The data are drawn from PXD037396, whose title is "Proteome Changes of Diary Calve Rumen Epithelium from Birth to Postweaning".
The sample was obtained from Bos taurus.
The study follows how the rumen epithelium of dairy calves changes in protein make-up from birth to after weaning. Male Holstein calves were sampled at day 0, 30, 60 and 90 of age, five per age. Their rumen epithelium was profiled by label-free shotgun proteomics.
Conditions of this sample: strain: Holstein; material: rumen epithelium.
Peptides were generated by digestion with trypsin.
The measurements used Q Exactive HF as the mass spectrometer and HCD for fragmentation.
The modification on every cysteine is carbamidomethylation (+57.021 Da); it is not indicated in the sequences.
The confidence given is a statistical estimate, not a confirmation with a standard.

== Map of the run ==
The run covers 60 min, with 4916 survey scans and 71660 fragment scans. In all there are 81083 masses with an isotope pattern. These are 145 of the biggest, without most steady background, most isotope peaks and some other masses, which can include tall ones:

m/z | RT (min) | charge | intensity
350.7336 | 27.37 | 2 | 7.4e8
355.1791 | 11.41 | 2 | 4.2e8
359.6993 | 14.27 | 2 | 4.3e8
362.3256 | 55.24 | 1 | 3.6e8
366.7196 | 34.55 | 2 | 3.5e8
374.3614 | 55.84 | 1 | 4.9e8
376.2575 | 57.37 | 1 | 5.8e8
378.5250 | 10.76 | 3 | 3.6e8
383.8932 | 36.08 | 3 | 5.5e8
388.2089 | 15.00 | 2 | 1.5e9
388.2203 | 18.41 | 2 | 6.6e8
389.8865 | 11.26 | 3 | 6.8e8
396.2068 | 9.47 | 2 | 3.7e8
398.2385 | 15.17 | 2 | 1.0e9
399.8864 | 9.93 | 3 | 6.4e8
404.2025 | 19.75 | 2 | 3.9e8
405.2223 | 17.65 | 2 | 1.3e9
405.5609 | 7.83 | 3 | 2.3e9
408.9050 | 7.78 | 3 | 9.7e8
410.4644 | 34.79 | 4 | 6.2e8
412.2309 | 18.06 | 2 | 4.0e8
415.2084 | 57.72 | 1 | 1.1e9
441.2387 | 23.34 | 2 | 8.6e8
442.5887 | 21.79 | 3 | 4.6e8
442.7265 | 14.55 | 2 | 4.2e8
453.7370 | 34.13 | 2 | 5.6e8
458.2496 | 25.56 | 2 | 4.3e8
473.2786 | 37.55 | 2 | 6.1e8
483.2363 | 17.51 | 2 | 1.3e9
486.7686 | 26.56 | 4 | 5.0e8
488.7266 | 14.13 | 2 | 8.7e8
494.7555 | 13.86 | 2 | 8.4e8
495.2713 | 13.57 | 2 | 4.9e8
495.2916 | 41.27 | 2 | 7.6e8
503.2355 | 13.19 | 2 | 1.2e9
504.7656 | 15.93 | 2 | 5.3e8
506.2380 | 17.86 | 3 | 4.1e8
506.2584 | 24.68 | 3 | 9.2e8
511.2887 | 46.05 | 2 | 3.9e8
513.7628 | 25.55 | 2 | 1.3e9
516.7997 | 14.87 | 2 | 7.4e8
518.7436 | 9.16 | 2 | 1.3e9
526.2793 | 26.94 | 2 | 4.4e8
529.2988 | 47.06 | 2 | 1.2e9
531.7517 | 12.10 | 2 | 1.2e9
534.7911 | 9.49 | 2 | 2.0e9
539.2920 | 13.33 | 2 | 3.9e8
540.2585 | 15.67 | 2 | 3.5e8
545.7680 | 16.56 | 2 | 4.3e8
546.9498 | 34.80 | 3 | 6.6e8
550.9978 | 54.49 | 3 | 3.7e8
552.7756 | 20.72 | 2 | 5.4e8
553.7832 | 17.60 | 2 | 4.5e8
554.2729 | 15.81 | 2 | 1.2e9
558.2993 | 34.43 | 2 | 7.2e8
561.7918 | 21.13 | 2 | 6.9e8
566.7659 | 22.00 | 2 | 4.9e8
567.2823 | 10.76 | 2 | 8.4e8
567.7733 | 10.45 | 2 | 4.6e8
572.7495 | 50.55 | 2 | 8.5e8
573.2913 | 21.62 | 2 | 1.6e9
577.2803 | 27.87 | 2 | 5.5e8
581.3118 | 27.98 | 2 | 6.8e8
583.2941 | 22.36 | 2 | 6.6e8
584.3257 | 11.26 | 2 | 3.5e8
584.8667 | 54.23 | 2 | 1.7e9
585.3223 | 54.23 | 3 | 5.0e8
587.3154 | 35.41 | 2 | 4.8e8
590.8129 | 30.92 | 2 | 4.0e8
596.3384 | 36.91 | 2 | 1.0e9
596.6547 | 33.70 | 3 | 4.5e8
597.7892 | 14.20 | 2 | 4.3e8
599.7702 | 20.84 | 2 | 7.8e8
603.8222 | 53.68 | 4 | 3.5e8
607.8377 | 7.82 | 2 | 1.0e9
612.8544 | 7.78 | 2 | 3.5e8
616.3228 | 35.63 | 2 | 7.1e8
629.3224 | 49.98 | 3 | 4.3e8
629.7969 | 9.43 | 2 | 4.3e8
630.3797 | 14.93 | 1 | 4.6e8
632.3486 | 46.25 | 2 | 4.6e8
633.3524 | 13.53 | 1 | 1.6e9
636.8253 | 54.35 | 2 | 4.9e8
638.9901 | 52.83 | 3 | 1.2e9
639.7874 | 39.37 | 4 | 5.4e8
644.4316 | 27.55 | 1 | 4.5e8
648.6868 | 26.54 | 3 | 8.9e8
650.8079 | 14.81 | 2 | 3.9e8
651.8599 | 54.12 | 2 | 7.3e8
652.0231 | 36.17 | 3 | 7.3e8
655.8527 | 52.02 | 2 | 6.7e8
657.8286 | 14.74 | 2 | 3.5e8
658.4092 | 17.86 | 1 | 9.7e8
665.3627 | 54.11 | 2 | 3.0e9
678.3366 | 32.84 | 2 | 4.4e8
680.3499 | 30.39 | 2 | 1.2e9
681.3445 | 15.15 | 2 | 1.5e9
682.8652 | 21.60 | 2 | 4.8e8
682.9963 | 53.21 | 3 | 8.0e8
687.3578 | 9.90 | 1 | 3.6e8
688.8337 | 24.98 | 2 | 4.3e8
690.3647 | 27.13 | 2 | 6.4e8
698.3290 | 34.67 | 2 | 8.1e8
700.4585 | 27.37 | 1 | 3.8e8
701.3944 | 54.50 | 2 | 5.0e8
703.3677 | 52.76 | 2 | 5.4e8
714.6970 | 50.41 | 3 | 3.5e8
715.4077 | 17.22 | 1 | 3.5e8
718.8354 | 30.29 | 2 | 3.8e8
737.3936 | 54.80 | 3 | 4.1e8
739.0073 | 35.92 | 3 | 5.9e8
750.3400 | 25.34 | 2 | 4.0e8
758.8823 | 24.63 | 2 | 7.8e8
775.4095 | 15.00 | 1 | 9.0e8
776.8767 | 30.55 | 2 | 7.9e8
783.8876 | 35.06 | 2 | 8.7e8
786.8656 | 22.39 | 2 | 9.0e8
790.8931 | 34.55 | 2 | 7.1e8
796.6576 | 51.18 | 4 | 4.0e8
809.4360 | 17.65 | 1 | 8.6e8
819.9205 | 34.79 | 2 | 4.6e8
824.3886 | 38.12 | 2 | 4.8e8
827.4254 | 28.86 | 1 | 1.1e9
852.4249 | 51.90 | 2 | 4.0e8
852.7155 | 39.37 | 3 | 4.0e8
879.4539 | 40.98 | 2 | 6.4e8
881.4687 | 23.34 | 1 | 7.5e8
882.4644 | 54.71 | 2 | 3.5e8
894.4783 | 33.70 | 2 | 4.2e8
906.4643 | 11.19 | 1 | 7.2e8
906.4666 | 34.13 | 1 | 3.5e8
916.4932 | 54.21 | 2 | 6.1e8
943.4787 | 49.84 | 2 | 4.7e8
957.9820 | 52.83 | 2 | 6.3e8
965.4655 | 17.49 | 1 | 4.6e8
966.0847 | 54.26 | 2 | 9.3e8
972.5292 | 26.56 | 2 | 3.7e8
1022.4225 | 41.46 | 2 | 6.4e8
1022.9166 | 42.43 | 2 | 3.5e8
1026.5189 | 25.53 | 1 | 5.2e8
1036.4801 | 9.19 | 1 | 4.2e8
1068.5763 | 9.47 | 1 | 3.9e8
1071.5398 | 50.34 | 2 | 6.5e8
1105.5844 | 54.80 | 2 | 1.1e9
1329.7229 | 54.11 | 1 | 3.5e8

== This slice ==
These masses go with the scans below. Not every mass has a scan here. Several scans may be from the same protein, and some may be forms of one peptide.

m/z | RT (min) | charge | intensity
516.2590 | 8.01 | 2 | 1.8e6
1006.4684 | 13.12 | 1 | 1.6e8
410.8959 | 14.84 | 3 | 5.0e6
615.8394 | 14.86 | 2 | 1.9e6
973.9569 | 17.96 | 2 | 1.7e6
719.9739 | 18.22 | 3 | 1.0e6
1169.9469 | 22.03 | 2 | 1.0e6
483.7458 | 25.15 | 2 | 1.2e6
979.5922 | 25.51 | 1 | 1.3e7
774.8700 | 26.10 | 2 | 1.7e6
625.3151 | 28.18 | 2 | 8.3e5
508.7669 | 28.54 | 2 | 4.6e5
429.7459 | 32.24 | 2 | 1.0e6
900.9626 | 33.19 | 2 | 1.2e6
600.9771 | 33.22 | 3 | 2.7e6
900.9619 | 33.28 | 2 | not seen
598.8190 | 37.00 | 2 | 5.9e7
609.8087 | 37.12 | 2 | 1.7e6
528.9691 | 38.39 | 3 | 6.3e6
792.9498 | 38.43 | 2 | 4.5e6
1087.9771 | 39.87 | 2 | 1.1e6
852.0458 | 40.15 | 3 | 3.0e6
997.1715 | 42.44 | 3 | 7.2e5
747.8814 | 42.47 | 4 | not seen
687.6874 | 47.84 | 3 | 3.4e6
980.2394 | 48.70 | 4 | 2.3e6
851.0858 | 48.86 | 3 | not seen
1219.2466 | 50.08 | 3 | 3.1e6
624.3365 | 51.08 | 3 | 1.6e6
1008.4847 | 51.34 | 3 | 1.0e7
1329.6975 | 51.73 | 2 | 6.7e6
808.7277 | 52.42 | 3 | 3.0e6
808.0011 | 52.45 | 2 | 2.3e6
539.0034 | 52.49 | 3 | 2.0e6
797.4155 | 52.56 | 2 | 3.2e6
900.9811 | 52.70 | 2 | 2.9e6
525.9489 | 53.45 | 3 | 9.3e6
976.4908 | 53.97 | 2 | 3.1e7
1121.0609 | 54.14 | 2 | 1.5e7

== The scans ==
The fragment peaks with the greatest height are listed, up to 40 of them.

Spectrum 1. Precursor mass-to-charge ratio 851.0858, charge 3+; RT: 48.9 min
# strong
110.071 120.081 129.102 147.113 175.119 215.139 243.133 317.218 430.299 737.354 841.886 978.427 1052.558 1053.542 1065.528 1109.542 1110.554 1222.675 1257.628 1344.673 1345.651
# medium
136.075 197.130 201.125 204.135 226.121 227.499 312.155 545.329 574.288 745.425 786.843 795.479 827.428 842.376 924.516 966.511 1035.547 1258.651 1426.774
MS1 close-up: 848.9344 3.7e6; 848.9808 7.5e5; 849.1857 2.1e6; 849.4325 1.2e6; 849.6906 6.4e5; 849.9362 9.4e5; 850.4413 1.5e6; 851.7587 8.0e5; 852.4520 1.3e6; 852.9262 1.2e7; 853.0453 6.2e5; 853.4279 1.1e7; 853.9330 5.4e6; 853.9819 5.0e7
Likeliest peptide: KNNFSDTGNFGFGIQEHIDLGIK (strong)
Protein: Large ribosomal subunit protein uL5 (RPL11, Q3T087)
What each peak is:
147.113 y1+
317.218 y3+
430.299 y4+
545.329 y5+
795.479 y7+
924.516 y8+
1222.675 y11+
1426.774 y13+
978.427 b9+
129.102 y1-H2O+
1035.547 y9-NH3+
226.121 b2-NH3+
110.071 H immonium
120.081 F immonium

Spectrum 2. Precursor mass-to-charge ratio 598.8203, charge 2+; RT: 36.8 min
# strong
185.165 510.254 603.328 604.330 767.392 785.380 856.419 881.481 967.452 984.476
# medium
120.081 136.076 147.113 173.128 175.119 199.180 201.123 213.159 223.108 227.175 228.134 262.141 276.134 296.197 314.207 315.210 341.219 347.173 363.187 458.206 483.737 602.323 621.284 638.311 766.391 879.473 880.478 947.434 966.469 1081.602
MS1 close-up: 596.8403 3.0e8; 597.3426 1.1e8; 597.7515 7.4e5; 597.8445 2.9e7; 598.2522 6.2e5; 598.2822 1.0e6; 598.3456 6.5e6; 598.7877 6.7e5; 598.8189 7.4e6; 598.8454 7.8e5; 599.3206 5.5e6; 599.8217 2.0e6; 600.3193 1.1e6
Likeliest peptide: LVQAFQFTDK (very strong)
Protein: Peroxiredoxin-1 (PRDX1, Q5E947)
What each peak is:
147.113 y1+
262.141 y2+
363.187 y3+
510.254 y4+
638.311 y5+
785.380 y6+
856.419 y7+
984.476 y8+
213.159 b2+
341.219 b3+
621.284 y5-NH3+
966.469 y8-H2O+
967.452 y8-NH3+
483.737 y8-H2O++
185.165 a2+
228.134 int(VQ)
276.134 int(FQ)
347.173 int(QAF)
120.081 F immonium

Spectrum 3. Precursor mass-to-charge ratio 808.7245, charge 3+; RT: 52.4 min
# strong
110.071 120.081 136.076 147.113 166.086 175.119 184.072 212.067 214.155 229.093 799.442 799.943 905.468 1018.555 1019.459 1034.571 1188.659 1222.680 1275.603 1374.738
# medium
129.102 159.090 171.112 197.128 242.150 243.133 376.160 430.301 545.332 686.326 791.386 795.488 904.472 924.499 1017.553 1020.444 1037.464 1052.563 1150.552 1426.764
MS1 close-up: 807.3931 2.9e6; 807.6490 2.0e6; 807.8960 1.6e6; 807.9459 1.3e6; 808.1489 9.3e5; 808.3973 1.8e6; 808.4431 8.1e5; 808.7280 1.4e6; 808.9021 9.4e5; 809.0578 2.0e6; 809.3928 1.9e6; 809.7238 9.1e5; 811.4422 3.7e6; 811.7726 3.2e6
Likeliest peptide: NNFSDTGNFGFGIQEHIDLGIK isolated at M+1 (moderate); or NNFSDTGN(+0.98)FGFGIQEHIDLGIK (very weak)
The 1 Da shift has two readings: isotope or deamidation.
Protein: Large ribosomal subunit protein uL5 (RPL11, Q3T087)
What each peak is for the first candidate:
147.113 y1+
430.301 y4+
545.332 y5+
924.499 y8+
1052.563 y9+
1222.680 y11+
1426.764 y13+
229.093 b2+
376.160 b3+
129.102 y1-H2O+
1034.571 y9-H2O+
212.067 b2-NH3+
110.071 H immonium
120.081 F immonium

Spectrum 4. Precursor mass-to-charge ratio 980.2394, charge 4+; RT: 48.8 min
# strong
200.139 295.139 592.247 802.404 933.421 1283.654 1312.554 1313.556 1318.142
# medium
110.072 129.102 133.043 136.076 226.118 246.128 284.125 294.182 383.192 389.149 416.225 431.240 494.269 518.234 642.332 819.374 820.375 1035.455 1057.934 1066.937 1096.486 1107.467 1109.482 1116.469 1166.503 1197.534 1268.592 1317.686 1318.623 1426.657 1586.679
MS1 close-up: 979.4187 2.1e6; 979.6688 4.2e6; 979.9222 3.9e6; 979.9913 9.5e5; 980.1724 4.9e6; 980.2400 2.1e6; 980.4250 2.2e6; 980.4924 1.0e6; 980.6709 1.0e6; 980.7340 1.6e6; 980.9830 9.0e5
Likeliest peptide: RGGSPGAEHGEPDVLKDELQLYEGVPGEVVPSGESGLR isolated at M+1 (weak); or RGGSPGAEHGEPDVLKDELQ(+0.98)LYEGVPGEVVPSGESGLR (very weak)
The 1 Da shift has two readings: isotope or deamidation.
Protein: Transmembrane protein 40 (TMEM40, G3X8F9), if the peptide is right
What each peak is for the first candidate:
802.404 y8+
1283.654 y13+
642.332 y13++
1035.455 b11+
518.234 b11++
226.118 int(PGA)
284.125 int(GEP)
383.192 int(EGVP)
110.072 H immonium
136.076 Y immonium

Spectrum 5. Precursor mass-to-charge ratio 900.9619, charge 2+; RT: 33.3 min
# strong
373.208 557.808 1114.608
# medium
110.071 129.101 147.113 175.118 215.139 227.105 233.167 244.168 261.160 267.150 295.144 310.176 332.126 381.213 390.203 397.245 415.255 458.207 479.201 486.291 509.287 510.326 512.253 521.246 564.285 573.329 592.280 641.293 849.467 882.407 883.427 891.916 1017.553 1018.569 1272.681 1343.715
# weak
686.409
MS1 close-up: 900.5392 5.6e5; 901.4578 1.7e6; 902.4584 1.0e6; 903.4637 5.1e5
Likeliest peptide: FFYAGTPPAGPAAAAHVR (strong)
Protein: ENDOD1 protein (ENDOD1, A7YY77)
What each peak is:
175.118 y1+
849.467 y9+
1017.553 y11+
509.287 y11++
1114.608 y12+
557.808 y12++
1272.681 y14+
1343.715 y15+
295.144 b2+
458.207 b3+
267.150 a2+
110.071 H immonium

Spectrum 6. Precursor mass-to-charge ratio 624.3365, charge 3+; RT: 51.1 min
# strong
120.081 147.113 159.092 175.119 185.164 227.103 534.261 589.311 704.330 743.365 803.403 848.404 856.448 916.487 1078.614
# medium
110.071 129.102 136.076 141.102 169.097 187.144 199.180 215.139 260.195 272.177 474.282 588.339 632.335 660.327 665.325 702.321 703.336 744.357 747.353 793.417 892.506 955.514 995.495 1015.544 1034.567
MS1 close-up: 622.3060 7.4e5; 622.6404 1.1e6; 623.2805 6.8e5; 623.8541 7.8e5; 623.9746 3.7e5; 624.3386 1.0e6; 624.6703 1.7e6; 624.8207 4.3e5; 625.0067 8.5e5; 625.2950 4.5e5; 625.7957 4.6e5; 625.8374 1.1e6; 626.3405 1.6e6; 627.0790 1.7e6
Likeliest peptide: KVQSDGQLVLVDDWIR (very strong)
Protein: ATP-dependent RNA helicase A (DHX9, Q28141)
What each peak is:
175.119 y1+
474.282 y3+
589.311 y4+
704.330 y5+
803.403 y6+
916.487 y7+
1015.544 y8+
743.365 b7+
856.448 b8+
955.514 b9+
159.092 W immonium

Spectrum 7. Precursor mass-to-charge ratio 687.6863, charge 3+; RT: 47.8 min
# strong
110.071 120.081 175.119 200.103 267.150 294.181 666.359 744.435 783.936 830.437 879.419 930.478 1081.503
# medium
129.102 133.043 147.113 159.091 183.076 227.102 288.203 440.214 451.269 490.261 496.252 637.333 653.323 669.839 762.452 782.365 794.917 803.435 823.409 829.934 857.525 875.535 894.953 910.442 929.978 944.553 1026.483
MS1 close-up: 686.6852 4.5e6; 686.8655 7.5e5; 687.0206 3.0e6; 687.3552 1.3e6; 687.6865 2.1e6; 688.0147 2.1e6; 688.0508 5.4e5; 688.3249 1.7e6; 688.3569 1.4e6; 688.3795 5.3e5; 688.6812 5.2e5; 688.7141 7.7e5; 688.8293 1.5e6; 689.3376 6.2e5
Likeliest peptide: IIHSPLTICFPEYTGANK (very strong)
Protein: Guanine nucleotide-binding protein G(i) subunit alpha-2 (GNAI2, F6RQC9)
What each peak is:
147.113 y1+
490.261 y5+
653.323 y6+
782.365 y7+
879.419 y8+
440.214 y8++
1026.483 y9+
451.269 b4+
762.452 b7+
875.535 b8+
129.102 y1-H2O+
744.435 b7-H2O+
857.525 b8-H2O+
110.071 H immonium
120.081 F immonium
133.043 C(cam) immonium
Probably mixed in: FFGNSWAEVYR (2+, m/z 688.32): y1+ 175.119, y5+ 637.333, y6+ 823.409, y7+ 910.442, y9+ 1081.503

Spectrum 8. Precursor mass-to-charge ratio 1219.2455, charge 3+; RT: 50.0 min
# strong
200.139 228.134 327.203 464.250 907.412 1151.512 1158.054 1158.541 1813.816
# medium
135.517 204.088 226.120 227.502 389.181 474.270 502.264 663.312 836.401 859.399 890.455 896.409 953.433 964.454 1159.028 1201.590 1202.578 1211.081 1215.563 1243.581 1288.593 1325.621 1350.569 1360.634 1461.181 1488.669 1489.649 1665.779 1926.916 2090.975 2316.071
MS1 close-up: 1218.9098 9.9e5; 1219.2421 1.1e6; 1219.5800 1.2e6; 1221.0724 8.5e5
Likeliest peptide: NLVFSSSATVYGNPQ(+0.98)YLPLDEAHPTGGCTNPYGK (weak); or NLVFSSSATVYGN(+0.98)PQYLPLDEAHPTGGCTNPYGK (very weak); or NLVFSSSATVYGNPQYLPLDEAHPTGGCTNPYGK isolated at M+1 (very weak)
Protein: UDP-glucose 4-epimerase (GALE, Q3T105)
What each peak is for the first candidate:
464.250 y4+
896.409 y8+
953.433 y9+
1151.512 y11+
1288.593 y12+
1488.669 y14+
1813.816 y17+
907.412 y17++
1926.916 y18+
2316.071 y21+
1158.541 y21++
1215.563 y22++
1325.621 y24++
1461.181 y27++
228.134 b2+
327.203 b3+
474.270 b4+
200.139 a2+
663.312 int(PLDEAH)

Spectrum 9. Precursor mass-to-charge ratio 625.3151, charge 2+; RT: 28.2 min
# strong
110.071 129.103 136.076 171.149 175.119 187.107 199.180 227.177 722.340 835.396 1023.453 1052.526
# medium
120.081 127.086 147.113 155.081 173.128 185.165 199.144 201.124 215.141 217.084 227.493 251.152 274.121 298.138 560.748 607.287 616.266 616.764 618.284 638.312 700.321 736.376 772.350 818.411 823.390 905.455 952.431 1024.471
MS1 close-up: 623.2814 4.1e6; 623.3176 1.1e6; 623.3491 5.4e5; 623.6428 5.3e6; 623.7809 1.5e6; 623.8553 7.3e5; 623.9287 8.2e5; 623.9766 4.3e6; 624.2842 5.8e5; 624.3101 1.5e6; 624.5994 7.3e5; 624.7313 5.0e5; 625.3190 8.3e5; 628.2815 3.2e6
Likeliest peptide: ILAETPDSFEK (very strong)
Protein: Nucleoporin 88 (NUP88, F6R672)
What each peak is:
147.113 y1+
722.340 y6+
823.390 y7+
952.431 y8+
227.177 b2+
129.103 y1-H2O+
199.180 a2+
120.081 F immonium

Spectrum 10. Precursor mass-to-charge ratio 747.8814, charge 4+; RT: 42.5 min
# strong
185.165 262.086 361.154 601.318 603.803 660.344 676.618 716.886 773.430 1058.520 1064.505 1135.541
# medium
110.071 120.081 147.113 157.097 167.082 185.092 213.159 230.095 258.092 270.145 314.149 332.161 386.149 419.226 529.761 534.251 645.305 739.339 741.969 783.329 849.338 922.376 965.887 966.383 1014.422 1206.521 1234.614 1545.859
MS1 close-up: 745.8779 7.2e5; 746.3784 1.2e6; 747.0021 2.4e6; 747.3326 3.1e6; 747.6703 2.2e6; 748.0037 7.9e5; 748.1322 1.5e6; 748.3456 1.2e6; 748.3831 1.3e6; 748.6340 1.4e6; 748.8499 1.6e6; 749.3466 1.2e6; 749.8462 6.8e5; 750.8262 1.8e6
Likeliest peptide: YQIHTGLQHQIILPCQPSCIPLDEK (strong)
Protein: ARSB protein (ARSB, A6QLZ3)
What each peak is:
147.113 y1+
601.318 y5+
1058.520 y9+
529.761 y9++
603.803 b10++
660.344 b11++
716.886 b12++
1545.859 b13+
773.430 b13++
1234.614 b21-NH3++
386.149 int(PCQ)
110.071 H immonium
Probably mixed in: TCVAPDIFAENMK (2+, m/z 748.35): b2+ 262.086, b3+ 361.154, y6+ 739.339, y9+ 1064.505, y10+ 1135.541

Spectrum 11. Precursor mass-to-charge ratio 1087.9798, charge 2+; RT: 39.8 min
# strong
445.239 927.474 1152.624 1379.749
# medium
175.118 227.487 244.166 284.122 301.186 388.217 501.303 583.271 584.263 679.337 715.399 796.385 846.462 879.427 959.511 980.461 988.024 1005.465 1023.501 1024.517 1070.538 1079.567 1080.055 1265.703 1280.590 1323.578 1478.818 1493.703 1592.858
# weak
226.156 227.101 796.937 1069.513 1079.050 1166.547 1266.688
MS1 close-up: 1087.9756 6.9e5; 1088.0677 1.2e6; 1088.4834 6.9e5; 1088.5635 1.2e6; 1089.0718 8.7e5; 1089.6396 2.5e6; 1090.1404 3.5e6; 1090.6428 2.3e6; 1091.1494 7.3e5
Likeliest peptide: TEQCYNVNWTAESFPSNK (strong)
Protein: Phosphoribosylformylglycinamidine synthase (PFAS, F1N4K1)
What each peak is:
445.239 y4+
679.337 y6+
879.427 y8+
980.461 y9+
1166.547 y10+
1280.590 y11+
1493.703 y13+
Probably mixed in: AEGPEVNVNLPKPDVDISGPK (2+, m/z 1088.07): y2+ 244.166, y3+ 301.186, y4+ 388.217, y5+ 501.303, b6+ 583.271, y7+ 715.399, b8+ 796.385, y9+ 927.474, y11+ 1152.624, y12+ 1265.703, y13+ 1379.749, y14+ 1478.818, y15+ 1592.858

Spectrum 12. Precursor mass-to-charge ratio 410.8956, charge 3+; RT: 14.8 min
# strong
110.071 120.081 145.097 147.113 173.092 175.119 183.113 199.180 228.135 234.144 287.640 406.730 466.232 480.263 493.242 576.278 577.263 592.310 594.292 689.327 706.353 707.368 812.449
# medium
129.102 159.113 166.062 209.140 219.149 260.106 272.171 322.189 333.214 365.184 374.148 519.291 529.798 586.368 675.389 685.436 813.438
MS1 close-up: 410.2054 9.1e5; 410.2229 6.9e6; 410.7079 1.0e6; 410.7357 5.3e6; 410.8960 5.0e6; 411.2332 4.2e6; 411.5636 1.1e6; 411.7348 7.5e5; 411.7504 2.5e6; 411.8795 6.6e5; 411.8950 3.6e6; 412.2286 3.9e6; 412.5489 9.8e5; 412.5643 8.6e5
Likeliest peptide: TAVFHRPGAFK (very strong)
Protein: Myeloid-derived growth factor (MYDGF, P62248)
What each peak is:
147.113 y1+
183.113 y3++
519.291 y5+
675.389 y6+
812.449 y7+
406.730 y7++
480.263 y8++
529.798 y9++
173.092 b2+
129.102 y1-H2O+
145.097 a2+
110.071 H immonium
120.081 F immonium

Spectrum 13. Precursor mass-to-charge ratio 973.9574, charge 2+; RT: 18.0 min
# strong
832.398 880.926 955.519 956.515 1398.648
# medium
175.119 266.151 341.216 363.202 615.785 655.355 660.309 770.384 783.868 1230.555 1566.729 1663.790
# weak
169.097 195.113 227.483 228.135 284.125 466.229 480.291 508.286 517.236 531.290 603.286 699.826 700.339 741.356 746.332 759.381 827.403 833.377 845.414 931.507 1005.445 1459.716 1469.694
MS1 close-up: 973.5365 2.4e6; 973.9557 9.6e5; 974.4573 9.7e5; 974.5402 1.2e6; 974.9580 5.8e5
Likeliest peptide: DAPPPAPAPQTASPTEEDR (very strong)
Protein: Glucosidase 2 subunit beta (PRKCSH, Q28034)
What each peak is:
175.119 y1+
746.332 y6+
1005.445 y9+
1230.555 y11+
615.785 y11++
1398.648 y13+
699.826 y13++
1469.694 y14+
1566.729 y15+
783.868 y15++
1663.790 y16+
832.398 y16++
880.926 y17++
284.125 b3+
169.097 int(AP)
195.113 int(PP)
266.151 int(APP)
363.202 int(APPP)
531.290 int(PPPAPA)

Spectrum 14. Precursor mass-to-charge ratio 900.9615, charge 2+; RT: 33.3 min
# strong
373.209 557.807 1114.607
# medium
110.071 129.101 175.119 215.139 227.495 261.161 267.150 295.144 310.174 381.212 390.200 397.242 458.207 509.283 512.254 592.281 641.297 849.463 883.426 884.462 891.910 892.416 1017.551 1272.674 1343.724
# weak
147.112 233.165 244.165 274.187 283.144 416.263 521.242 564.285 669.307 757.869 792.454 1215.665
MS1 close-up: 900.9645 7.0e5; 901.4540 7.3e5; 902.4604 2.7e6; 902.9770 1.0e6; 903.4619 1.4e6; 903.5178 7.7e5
Same precursor as scan 5 and at about the same time. Shared peaks include scan 5's y1+, y9+, y11+, y11++, y12+, y12++, y14+ and y15+.
Likeliest peptide: FFYAGTPPAGPAAAAHVR (very strong)
Protein: ENDOD1 protein (ENDOD1, A7YY77)
What each peak is:
175.119 y1+
274.187 y2+
792.454 y8+
849.463 y9+
1017.551 y11+
509.283 y11++
1114.607 y12+
557.807 y12++
1215.665 y13+
1272.674 y14+
1343.724 y15+
295.144 b2+
458.207 b3+
669.307 b6-H2O+
267.150 a2+
110.071 H immonium

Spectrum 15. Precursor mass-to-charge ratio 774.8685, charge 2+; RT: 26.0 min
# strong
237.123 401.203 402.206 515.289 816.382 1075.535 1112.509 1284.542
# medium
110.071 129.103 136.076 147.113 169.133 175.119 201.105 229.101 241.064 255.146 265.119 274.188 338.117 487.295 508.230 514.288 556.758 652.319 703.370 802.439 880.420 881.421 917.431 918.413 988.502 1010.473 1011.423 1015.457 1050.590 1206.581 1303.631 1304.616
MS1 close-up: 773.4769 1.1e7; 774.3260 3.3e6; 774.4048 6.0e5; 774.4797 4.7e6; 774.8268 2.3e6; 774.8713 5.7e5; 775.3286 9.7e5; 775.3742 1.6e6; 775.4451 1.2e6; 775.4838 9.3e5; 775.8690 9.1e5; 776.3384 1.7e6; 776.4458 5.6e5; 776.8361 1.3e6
Likeliest peptide: GSTPMSGEVEASQLR (very strong)
Protein: a variant or close relative of Transmembrane protein 40 (TMEM40, G3X8F9)
What each peak is:
175.119 y1+
703.370 y6+
802.439 y7+
988.502 y9+
1075.535 y10+
1206.581 y11+
1303.631 y12+
652.319 y12++

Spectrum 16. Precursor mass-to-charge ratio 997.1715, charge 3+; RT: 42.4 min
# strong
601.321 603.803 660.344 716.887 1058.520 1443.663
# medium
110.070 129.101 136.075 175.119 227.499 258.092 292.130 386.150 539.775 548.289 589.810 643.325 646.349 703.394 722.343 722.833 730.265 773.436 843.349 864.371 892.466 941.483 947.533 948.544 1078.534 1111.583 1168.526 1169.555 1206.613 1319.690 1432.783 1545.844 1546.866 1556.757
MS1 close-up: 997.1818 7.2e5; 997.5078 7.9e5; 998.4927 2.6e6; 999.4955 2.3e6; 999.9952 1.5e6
Likeliest peptide: YQIHTGLQHQIILPCQPSCIPLDEK isolated at M+1 (strong)
Protein: ARSB protein (ARSB, A6QLZ3)
What each peak is:
601.321 y5+
1058.520 y9+
1443.663 y12+
722.343 y12++
1556.757 y13+
292.130 b2+
643.325 b5+
941.483 b8+
1078.534 b9+
539.775 b9++
1206.613 b10+
603.803 b10++
1319.690 b11+
660.344 b11++
1432.783 b12+
716.887 b12++
1545.844 b13+
773.436 b13++
129.101 y1-H2O+
1169.555 y10-NH3+
258.092 int(PC)
386.150 int(PCQ)
730.265 int(PCQPSC)
110.070 H immonium
136.075 Y immonium

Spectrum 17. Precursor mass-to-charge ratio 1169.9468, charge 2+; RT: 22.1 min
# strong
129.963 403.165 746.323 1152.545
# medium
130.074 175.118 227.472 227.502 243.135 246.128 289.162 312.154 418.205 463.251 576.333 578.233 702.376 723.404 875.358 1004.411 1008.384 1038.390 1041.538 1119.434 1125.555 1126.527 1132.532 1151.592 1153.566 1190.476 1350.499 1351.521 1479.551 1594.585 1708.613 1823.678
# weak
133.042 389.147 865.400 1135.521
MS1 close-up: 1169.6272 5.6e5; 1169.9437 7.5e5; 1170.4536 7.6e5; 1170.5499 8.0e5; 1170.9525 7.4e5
Likeliest peptide: LECIDNDECADEEPACEGGR (very strong)
Protein: Latent-transforming growth factor beta-binding protein 4 (LTBP4, A0AAA9T4E5)
What each peak is:
175.118 y1+
289.162 y3+
418.205 y4+
578.233 y5+
746.323 y7+
875.358 y8+
1004.411 y9+
1119.434 y10+
1190.476 y11+
1350.499 y12+
1479.551 y13+
1594.585 y14+
1708.613 y15+
243.135 b2+
403.165 b3+
389.147 int(CID)
133.042 C(cam) immonium

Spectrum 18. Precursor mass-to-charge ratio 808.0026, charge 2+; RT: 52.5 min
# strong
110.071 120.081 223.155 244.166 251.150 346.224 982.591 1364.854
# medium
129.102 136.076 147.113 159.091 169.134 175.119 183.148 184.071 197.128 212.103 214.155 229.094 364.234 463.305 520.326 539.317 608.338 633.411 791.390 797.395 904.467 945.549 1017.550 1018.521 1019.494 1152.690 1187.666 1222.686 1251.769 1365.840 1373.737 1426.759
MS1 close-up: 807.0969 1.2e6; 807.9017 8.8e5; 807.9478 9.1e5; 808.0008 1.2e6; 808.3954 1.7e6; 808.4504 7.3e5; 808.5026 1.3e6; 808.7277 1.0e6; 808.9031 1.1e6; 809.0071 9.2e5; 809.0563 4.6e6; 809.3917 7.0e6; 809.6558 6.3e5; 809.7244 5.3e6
Likeliest peptide: HLLVGLPSGAILSLPK (very strong)
Protein: ER membrane protein complex subunit 1 (EMC1, A0A3Q1M901)
What each peak is:
147.113 y1+
244.166 y2+
982.591 y10+
1152.690 y12+
1251.769 y13+
1364.854 y14+
251.150 b2+
364.234 b3+
463.305 b4+
520.326 b5+
633.411 b6+
945.549 b10+
129.102 y1-H2O+
346.224 b3-H2O+
223.155 a2+
539.317 int(PSGAIL)
110.071 H immonium

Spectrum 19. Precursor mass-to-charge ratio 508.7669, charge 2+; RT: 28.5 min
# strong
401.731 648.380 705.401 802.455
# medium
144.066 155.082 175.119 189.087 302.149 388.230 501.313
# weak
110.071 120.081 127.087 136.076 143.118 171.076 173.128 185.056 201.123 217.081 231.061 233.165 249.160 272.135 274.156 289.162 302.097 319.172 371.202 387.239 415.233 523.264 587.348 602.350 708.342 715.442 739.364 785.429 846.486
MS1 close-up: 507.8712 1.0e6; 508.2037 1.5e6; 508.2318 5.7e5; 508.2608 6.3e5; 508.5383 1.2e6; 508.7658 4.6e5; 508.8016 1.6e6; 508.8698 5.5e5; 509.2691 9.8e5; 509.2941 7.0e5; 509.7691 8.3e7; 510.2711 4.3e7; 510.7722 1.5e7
Likeliest peptide: DDALLENVK (strong)
Protein: ATP-dependent (S)-NAD(P)H-hydrate dehydratase (NAXD, E1BNQ4)
What each peak is:
602.350 y5+
715.442 y6+
231.061 b2+
302.097 b3+

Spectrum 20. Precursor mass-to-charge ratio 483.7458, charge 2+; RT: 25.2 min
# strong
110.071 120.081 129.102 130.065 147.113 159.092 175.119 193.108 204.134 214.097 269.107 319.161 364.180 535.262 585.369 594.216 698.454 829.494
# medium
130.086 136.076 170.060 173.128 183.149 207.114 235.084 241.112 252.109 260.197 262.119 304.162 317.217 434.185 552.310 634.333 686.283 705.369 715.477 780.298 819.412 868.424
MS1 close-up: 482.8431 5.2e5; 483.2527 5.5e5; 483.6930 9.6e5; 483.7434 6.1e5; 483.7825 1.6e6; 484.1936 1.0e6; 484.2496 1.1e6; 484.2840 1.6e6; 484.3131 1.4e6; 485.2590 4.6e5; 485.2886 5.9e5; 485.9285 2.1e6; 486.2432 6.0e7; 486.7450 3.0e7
Likeliest peptide: FNAVCLSR (strong)
Protein: Agrin (AGRN, A0A3Q1LTY7)
What each peak is:
175.119 y1+
535.262 y4+
634.333 y5+
705.369 y6+
819.412 y7+
262.119 b2+
120.081 F immonium

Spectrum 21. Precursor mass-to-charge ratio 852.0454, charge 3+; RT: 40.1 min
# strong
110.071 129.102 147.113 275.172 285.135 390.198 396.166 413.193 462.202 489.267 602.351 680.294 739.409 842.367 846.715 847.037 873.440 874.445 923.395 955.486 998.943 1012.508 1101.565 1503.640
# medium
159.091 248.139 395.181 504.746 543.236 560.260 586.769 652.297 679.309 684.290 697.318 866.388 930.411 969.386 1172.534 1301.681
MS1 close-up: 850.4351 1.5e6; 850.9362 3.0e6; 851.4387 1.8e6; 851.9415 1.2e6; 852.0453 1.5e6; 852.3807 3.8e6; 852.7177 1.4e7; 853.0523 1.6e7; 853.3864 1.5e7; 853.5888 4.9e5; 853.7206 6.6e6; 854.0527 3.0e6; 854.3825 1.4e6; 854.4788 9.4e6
Likeliest peptide: QFHFHWGAVNEWGSEHTVDDR (weak)
Protein: Carbonic anhydrase (CA5A, A0AAA9T217), if the peptide is right
What each peak is:
413.193 b3+
560.260 b4+
697.318 b5+
842.367 b14++
395.181 b3-H2O+
396.166 b3-NH3+
543.236 b4-NH3+
679.309 b5-H2O+
680.294 b5-NH3+
866.388 b6-NH3+
923.395 b7-NH3+
462.202 b7-NH3++
248.139 a2+
110.071 H immonium
159.091 W immonium

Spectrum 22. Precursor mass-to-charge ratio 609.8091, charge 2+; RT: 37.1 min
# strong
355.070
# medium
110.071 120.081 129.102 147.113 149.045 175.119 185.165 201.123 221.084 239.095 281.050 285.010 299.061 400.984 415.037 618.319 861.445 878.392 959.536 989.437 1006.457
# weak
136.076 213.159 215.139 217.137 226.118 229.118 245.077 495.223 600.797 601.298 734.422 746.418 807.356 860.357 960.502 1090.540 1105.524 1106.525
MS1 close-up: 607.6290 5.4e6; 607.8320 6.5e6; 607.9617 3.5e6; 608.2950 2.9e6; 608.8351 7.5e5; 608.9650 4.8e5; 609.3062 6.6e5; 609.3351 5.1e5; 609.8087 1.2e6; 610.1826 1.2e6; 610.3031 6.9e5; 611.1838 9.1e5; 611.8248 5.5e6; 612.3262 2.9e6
Compared with scan 2, the neutral mass is about 21.98 Da heavier. Recurring here: scan 2's b2+ and y1+. Moved by the same mass: that scan's y6+ to 807.356, y7+ to 878.392, y8+ to 1006.457.
Likeliest peptide: LVQAFQFTDK and a sodium ion in place of a proton (+21.982 Da), position not fixed by the fragments (strong)
Protein: Peroxiredoxin-1 (PRDX1, Q5E947)
What each peak is:
147.113 y1+
807.356 y6+
878.392 y7+
1006.457 y8+
1105.524 y9+
213.159 b2+
129.102 y1-H2O+
989.437 y8-NH3+
495.223 y8-NH3++
185.165 a2+
600.797 precursor-H2O++
601.298 precursor-NH3++
120.081 F immonium
1106.525 y9+ M+1

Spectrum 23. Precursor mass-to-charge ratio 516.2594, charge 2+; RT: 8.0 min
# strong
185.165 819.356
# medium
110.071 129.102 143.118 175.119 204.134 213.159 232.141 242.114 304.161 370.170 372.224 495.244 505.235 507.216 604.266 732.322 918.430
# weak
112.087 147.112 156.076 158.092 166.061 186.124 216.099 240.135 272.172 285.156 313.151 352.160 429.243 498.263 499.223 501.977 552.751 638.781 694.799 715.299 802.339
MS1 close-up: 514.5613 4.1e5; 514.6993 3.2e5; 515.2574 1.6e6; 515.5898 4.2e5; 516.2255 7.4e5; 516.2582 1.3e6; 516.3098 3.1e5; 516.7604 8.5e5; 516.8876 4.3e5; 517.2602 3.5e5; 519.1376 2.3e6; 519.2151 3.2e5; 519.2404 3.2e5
Likeliest peptide: LVSQGQDER (very strong)
Protein: Transmembrane protein 40 (TMEM40, G3X8F9)
What each peak is:
175.119 y1+
304.161 y2+
604.266 y5+
732.322 y6+
819.356 y7+
918.430 y8+
213.159 b2+
158.092 y1-NH3+
715.299 y6-NH3+
185.165 a2+
216.099 int(SQ)
112.087 R-NH3 immonium

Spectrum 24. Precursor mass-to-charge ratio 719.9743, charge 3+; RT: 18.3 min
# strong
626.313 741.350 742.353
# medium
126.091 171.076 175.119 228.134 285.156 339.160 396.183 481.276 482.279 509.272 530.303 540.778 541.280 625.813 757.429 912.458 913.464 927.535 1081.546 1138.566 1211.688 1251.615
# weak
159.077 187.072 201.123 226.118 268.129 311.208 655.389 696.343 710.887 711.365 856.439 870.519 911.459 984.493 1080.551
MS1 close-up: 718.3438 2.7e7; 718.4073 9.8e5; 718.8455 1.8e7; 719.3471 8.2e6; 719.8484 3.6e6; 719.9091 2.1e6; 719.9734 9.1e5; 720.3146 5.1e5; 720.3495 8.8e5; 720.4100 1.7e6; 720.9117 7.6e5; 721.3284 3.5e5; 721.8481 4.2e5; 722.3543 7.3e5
Likeliest peptide: no reliable match

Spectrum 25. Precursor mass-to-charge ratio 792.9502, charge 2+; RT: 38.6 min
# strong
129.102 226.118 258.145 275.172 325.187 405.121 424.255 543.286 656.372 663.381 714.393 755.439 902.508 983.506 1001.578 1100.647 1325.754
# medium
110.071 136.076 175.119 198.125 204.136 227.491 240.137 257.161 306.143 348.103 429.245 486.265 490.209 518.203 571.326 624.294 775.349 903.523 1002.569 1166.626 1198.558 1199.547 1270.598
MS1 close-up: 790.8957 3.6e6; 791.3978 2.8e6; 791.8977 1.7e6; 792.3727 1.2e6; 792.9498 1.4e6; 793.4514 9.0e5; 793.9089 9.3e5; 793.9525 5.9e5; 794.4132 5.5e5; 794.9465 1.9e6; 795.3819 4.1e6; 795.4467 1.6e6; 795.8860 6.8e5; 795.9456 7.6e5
Likeliest peptide: MKPQVVFVLGGPGAGK (very strong)
Protein: UMP-CMP kinase (CMPK1, Q2KIW9)
What each peak is:
204.136 y2+
275.172 y3+
429.245 y5+
486.265 y6+
543.286 y7+
656.372 y8+
755.439 y9+
902.508 y10+
1001.578 y11+
1100.647 y12+
1325.754 y14+
663.381 y14++
129.102 y1-H2O+
257.161 y3-H2O+
258.145 y3-NH3+
198.125 int(PQ-CO)
226.118 int(PQ)
325.187 int(PQV)
424.255 int(PQVV)
571.326 int(PQVVF)

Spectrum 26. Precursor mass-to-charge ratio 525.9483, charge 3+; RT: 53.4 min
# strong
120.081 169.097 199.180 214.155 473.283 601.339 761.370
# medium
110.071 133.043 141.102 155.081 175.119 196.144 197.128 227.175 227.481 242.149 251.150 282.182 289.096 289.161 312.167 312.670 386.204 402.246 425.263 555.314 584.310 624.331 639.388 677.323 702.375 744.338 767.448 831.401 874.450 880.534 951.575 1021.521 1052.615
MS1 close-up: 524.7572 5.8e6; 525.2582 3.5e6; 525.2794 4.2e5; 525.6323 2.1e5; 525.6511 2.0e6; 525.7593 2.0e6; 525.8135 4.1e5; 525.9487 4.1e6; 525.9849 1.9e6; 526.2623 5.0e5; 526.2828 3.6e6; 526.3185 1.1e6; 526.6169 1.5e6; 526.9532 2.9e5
Likeliest peptide: LLEAGAFICQALNR (very strong)
Protein: Hydroxymethylglutaryl-CoA lyase, mitochondrial (HMGCL, Q29448)
What each peak is:
175.119 y1+
289.161 y2+
402.246 y3+
473.283 y4+
601.339 y5+
761.370 y6+
874.450 y7+
1021.521 y8+
227.175 b2+
555.314 b6+
702.375 b7+
584.310 y5-NH3+
744.338 y6-NH3+
199.180 a2+
289.096 int(CQ)
120.081 F immonium
133.043 C(cam) immonium

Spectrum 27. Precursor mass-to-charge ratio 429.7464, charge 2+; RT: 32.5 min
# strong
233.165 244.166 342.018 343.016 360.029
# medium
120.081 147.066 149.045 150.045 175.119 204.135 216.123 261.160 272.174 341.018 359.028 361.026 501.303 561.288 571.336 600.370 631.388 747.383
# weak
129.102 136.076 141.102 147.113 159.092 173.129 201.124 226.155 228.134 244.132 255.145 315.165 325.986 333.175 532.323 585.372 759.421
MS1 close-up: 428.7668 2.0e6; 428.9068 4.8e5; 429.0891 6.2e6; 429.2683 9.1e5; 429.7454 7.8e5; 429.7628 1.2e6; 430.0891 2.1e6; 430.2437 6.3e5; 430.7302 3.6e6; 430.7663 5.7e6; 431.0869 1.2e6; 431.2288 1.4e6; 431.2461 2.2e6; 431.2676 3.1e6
Likeliest peptide: VSTPWLR (strong)
Protein: ER membrane protein complex subunit 1 (EMC1, A0A3Q1M901)
What each peak is:
175.119 y1+
571.336 y4+
759.421 y6+
159.092 W immonium

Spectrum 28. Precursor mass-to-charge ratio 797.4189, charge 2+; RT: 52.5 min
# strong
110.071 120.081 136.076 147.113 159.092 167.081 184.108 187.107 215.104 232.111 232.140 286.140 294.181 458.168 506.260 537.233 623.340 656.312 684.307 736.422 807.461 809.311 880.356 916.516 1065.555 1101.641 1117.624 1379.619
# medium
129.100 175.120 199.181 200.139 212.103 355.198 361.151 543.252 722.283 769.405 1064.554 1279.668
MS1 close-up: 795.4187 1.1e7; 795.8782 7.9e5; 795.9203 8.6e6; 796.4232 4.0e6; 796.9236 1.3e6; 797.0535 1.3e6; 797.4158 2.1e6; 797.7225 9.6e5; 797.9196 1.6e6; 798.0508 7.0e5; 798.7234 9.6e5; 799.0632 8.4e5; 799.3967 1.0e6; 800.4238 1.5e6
Likeliest peptide: FPGVNYPVLTPN(+0.98)FK (moderate)
Protein: Hydroxymethylglutaryl-CoA lyase, mitochondrial (HMGCL, Q29448), if the peptide is right
What each peak is:
147.113 y1+
294.181 y2+
506.260 y4+
916.516 y8+
120.081 F immonium
136.076 Y immonium

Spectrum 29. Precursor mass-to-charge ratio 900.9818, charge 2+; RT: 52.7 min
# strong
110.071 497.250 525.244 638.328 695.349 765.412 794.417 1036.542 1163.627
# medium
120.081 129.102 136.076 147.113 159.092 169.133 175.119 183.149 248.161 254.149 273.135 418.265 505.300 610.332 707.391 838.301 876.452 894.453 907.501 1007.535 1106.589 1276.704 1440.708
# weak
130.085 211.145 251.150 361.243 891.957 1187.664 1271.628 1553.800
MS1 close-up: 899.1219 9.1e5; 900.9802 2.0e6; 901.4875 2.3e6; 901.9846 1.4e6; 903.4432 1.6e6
Likeliest peptide: (-17.03)-QLYHLGVIEPYSGLTK (very strong)
Protein: ATP-dependent RNA helicase A (DHX9, Q28141)
What each peak is:
147.113 y1+
248.161 y2+
361.243 y3+
418.265 y4+
505.300 y5+
765.412 y7+
894.453 y8+
1007.535 y9+
1163.627 y11+
1276.704 y12+
707.391 y13++
525.244 b4+
638.328 b5+
695.349 b6+
794.417 b7+
907.501 b8+
1036.542 b9+
1440.708 b13+
1553.800 b14+
129.102 y1-H2O+
130.085 y1-NH3+
876.452 y8-H2O+
497.250 a4+
610.332 a5+
251.150 int(HL)
110.071 H immonium
136.076 Y immonium

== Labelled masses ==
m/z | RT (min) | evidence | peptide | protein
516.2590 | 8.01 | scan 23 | LVSQGQDER | TMEM40
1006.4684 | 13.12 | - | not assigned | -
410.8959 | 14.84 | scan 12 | TAVFHRPGAFK | MYDGF
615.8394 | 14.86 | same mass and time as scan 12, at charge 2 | TAVFHRPGAFK | MYDGF
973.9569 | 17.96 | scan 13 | DAPPPAPAPQTASPTEEDR | PRKCSH
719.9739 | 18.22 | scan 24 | not assigned | -
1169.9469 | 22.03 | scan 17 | LECIDNDECADEEPACEGGR | LTBP4
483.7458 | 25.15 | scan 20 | FNAVCLSR | AGRN
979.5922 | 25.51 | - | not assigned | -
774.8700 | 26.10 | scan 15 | GSTPMSGEVEASQLR | a variant or close relative of TMEM40
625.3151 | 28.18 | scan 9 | ILAETPDSFEK | NUP88
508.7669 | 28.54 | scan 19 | DDALLENVK | NAXD
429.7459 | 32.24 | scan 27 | VSTPWLR | EMC1
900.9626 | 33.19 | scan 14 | FFYAGTPPAGPAAAAHVR | ENDOD1
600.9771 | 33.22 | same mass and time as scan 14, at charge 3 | FFYAGTPPAGPAAAAHVR | ENDOD1
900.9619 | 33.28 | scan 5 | FFYAGTPPAGPAAAAHVR | ENDOD1
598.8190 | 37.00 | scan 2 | LVQAFQFTDK | PRDX1
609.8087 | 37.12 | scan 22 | LVQAFQFTDK + a sodium ion in place of a proton (+21.982 Da) (site open) | PRDX1
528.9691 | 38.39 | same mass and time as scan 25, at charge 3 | MKPQVVFVLGGPGAGK | CMPK1
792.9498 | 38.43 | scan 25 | MKPQVVFVLGGPGAGK | CMPK1
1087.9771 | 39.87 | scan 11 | TEQCYNVNWTAESFPSNK | PFAS
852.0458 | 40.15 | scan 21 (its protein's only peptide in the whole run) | QFHFHWGAVNEWGSEHTVDDR (uncertain) | CA5A, if the peptide is right (rests on one peptide)
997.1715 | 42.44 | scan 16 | YQIHTGLQHQIILPCQPSCIPLDEK isolated at M+1 | ARSB
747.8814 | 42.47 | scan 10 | YQIHTGLQHQIILPCQPSCIPLDEK | ARSB
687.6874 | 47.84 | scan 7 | IIHSPLTICFPEYTGANK | GNAI2
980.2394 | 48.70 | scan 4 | RGGSPGAEHGEPDVLKDELQLYEGVPGEVVPSGESGLR isolated at M+1 (uncertain) | TMEM40, if the peptide is right
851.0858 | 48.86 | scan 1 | KNNFSDTGNFGFGIQEHIDLGIK | RPL11
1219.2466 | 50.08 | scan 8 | NLVFSSSATVYGNPQ(+0.98)YLPLDEAHPTGGCTNPYGK (modification uncertain) | GALE
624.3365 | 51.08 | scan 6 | KVQSDGQLVLVDDWIR | DHX9
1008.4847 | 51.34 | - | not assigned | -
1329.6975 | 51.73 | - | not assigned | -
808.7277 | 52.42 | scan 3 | NNFSDTGNFGFGIQEHIDLGIK isolated at M+1 (uncertain) | RPL11
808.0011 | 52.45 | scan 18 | HLLVGLPSGAILSLPK | EMC1
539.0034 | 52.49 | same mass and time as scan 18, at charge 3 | HLLVGLPSGAILSLPK | EMC1
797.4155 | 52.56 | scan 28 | FPGVNYPVLTPN(+0.98)FK (uncertain) | HMGCL, if the peptide is right
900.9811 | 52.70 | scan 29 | (-17.03)-QLYHLGVIEPYSGLTK | DHX9
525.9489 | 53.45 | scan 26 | LLEAGAFICQALNR | HMGCL
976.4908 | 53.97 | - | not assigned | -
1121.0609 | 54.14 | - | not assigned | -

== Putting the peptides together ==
- Scans 1 and 3: 2 peptides of Large ribosomal subunit protein uL5 (RPL11, Q3T087). These scans cover residues 96-118 of its 178 residues.
- Scans 6 and 29: 2 peptides of ATP-dependent RNA helicase A (DHX9, Q28141). These scans cover residues 246-261 and 1071-1086 of its 1287 residues.
- Scans 15 and 23: 2 peptides of Transmembrane protein 40 (TMEM40, G3X8F9) or of its close relatives. Scan 4 may belong here too.
- Scans 18 and 27: 2 peptides of ER membrane protein complex subunit 1 (EMC1, A0A3Q1M901). These scans cover residues 256-262 and 903-918 of its 1036 residues.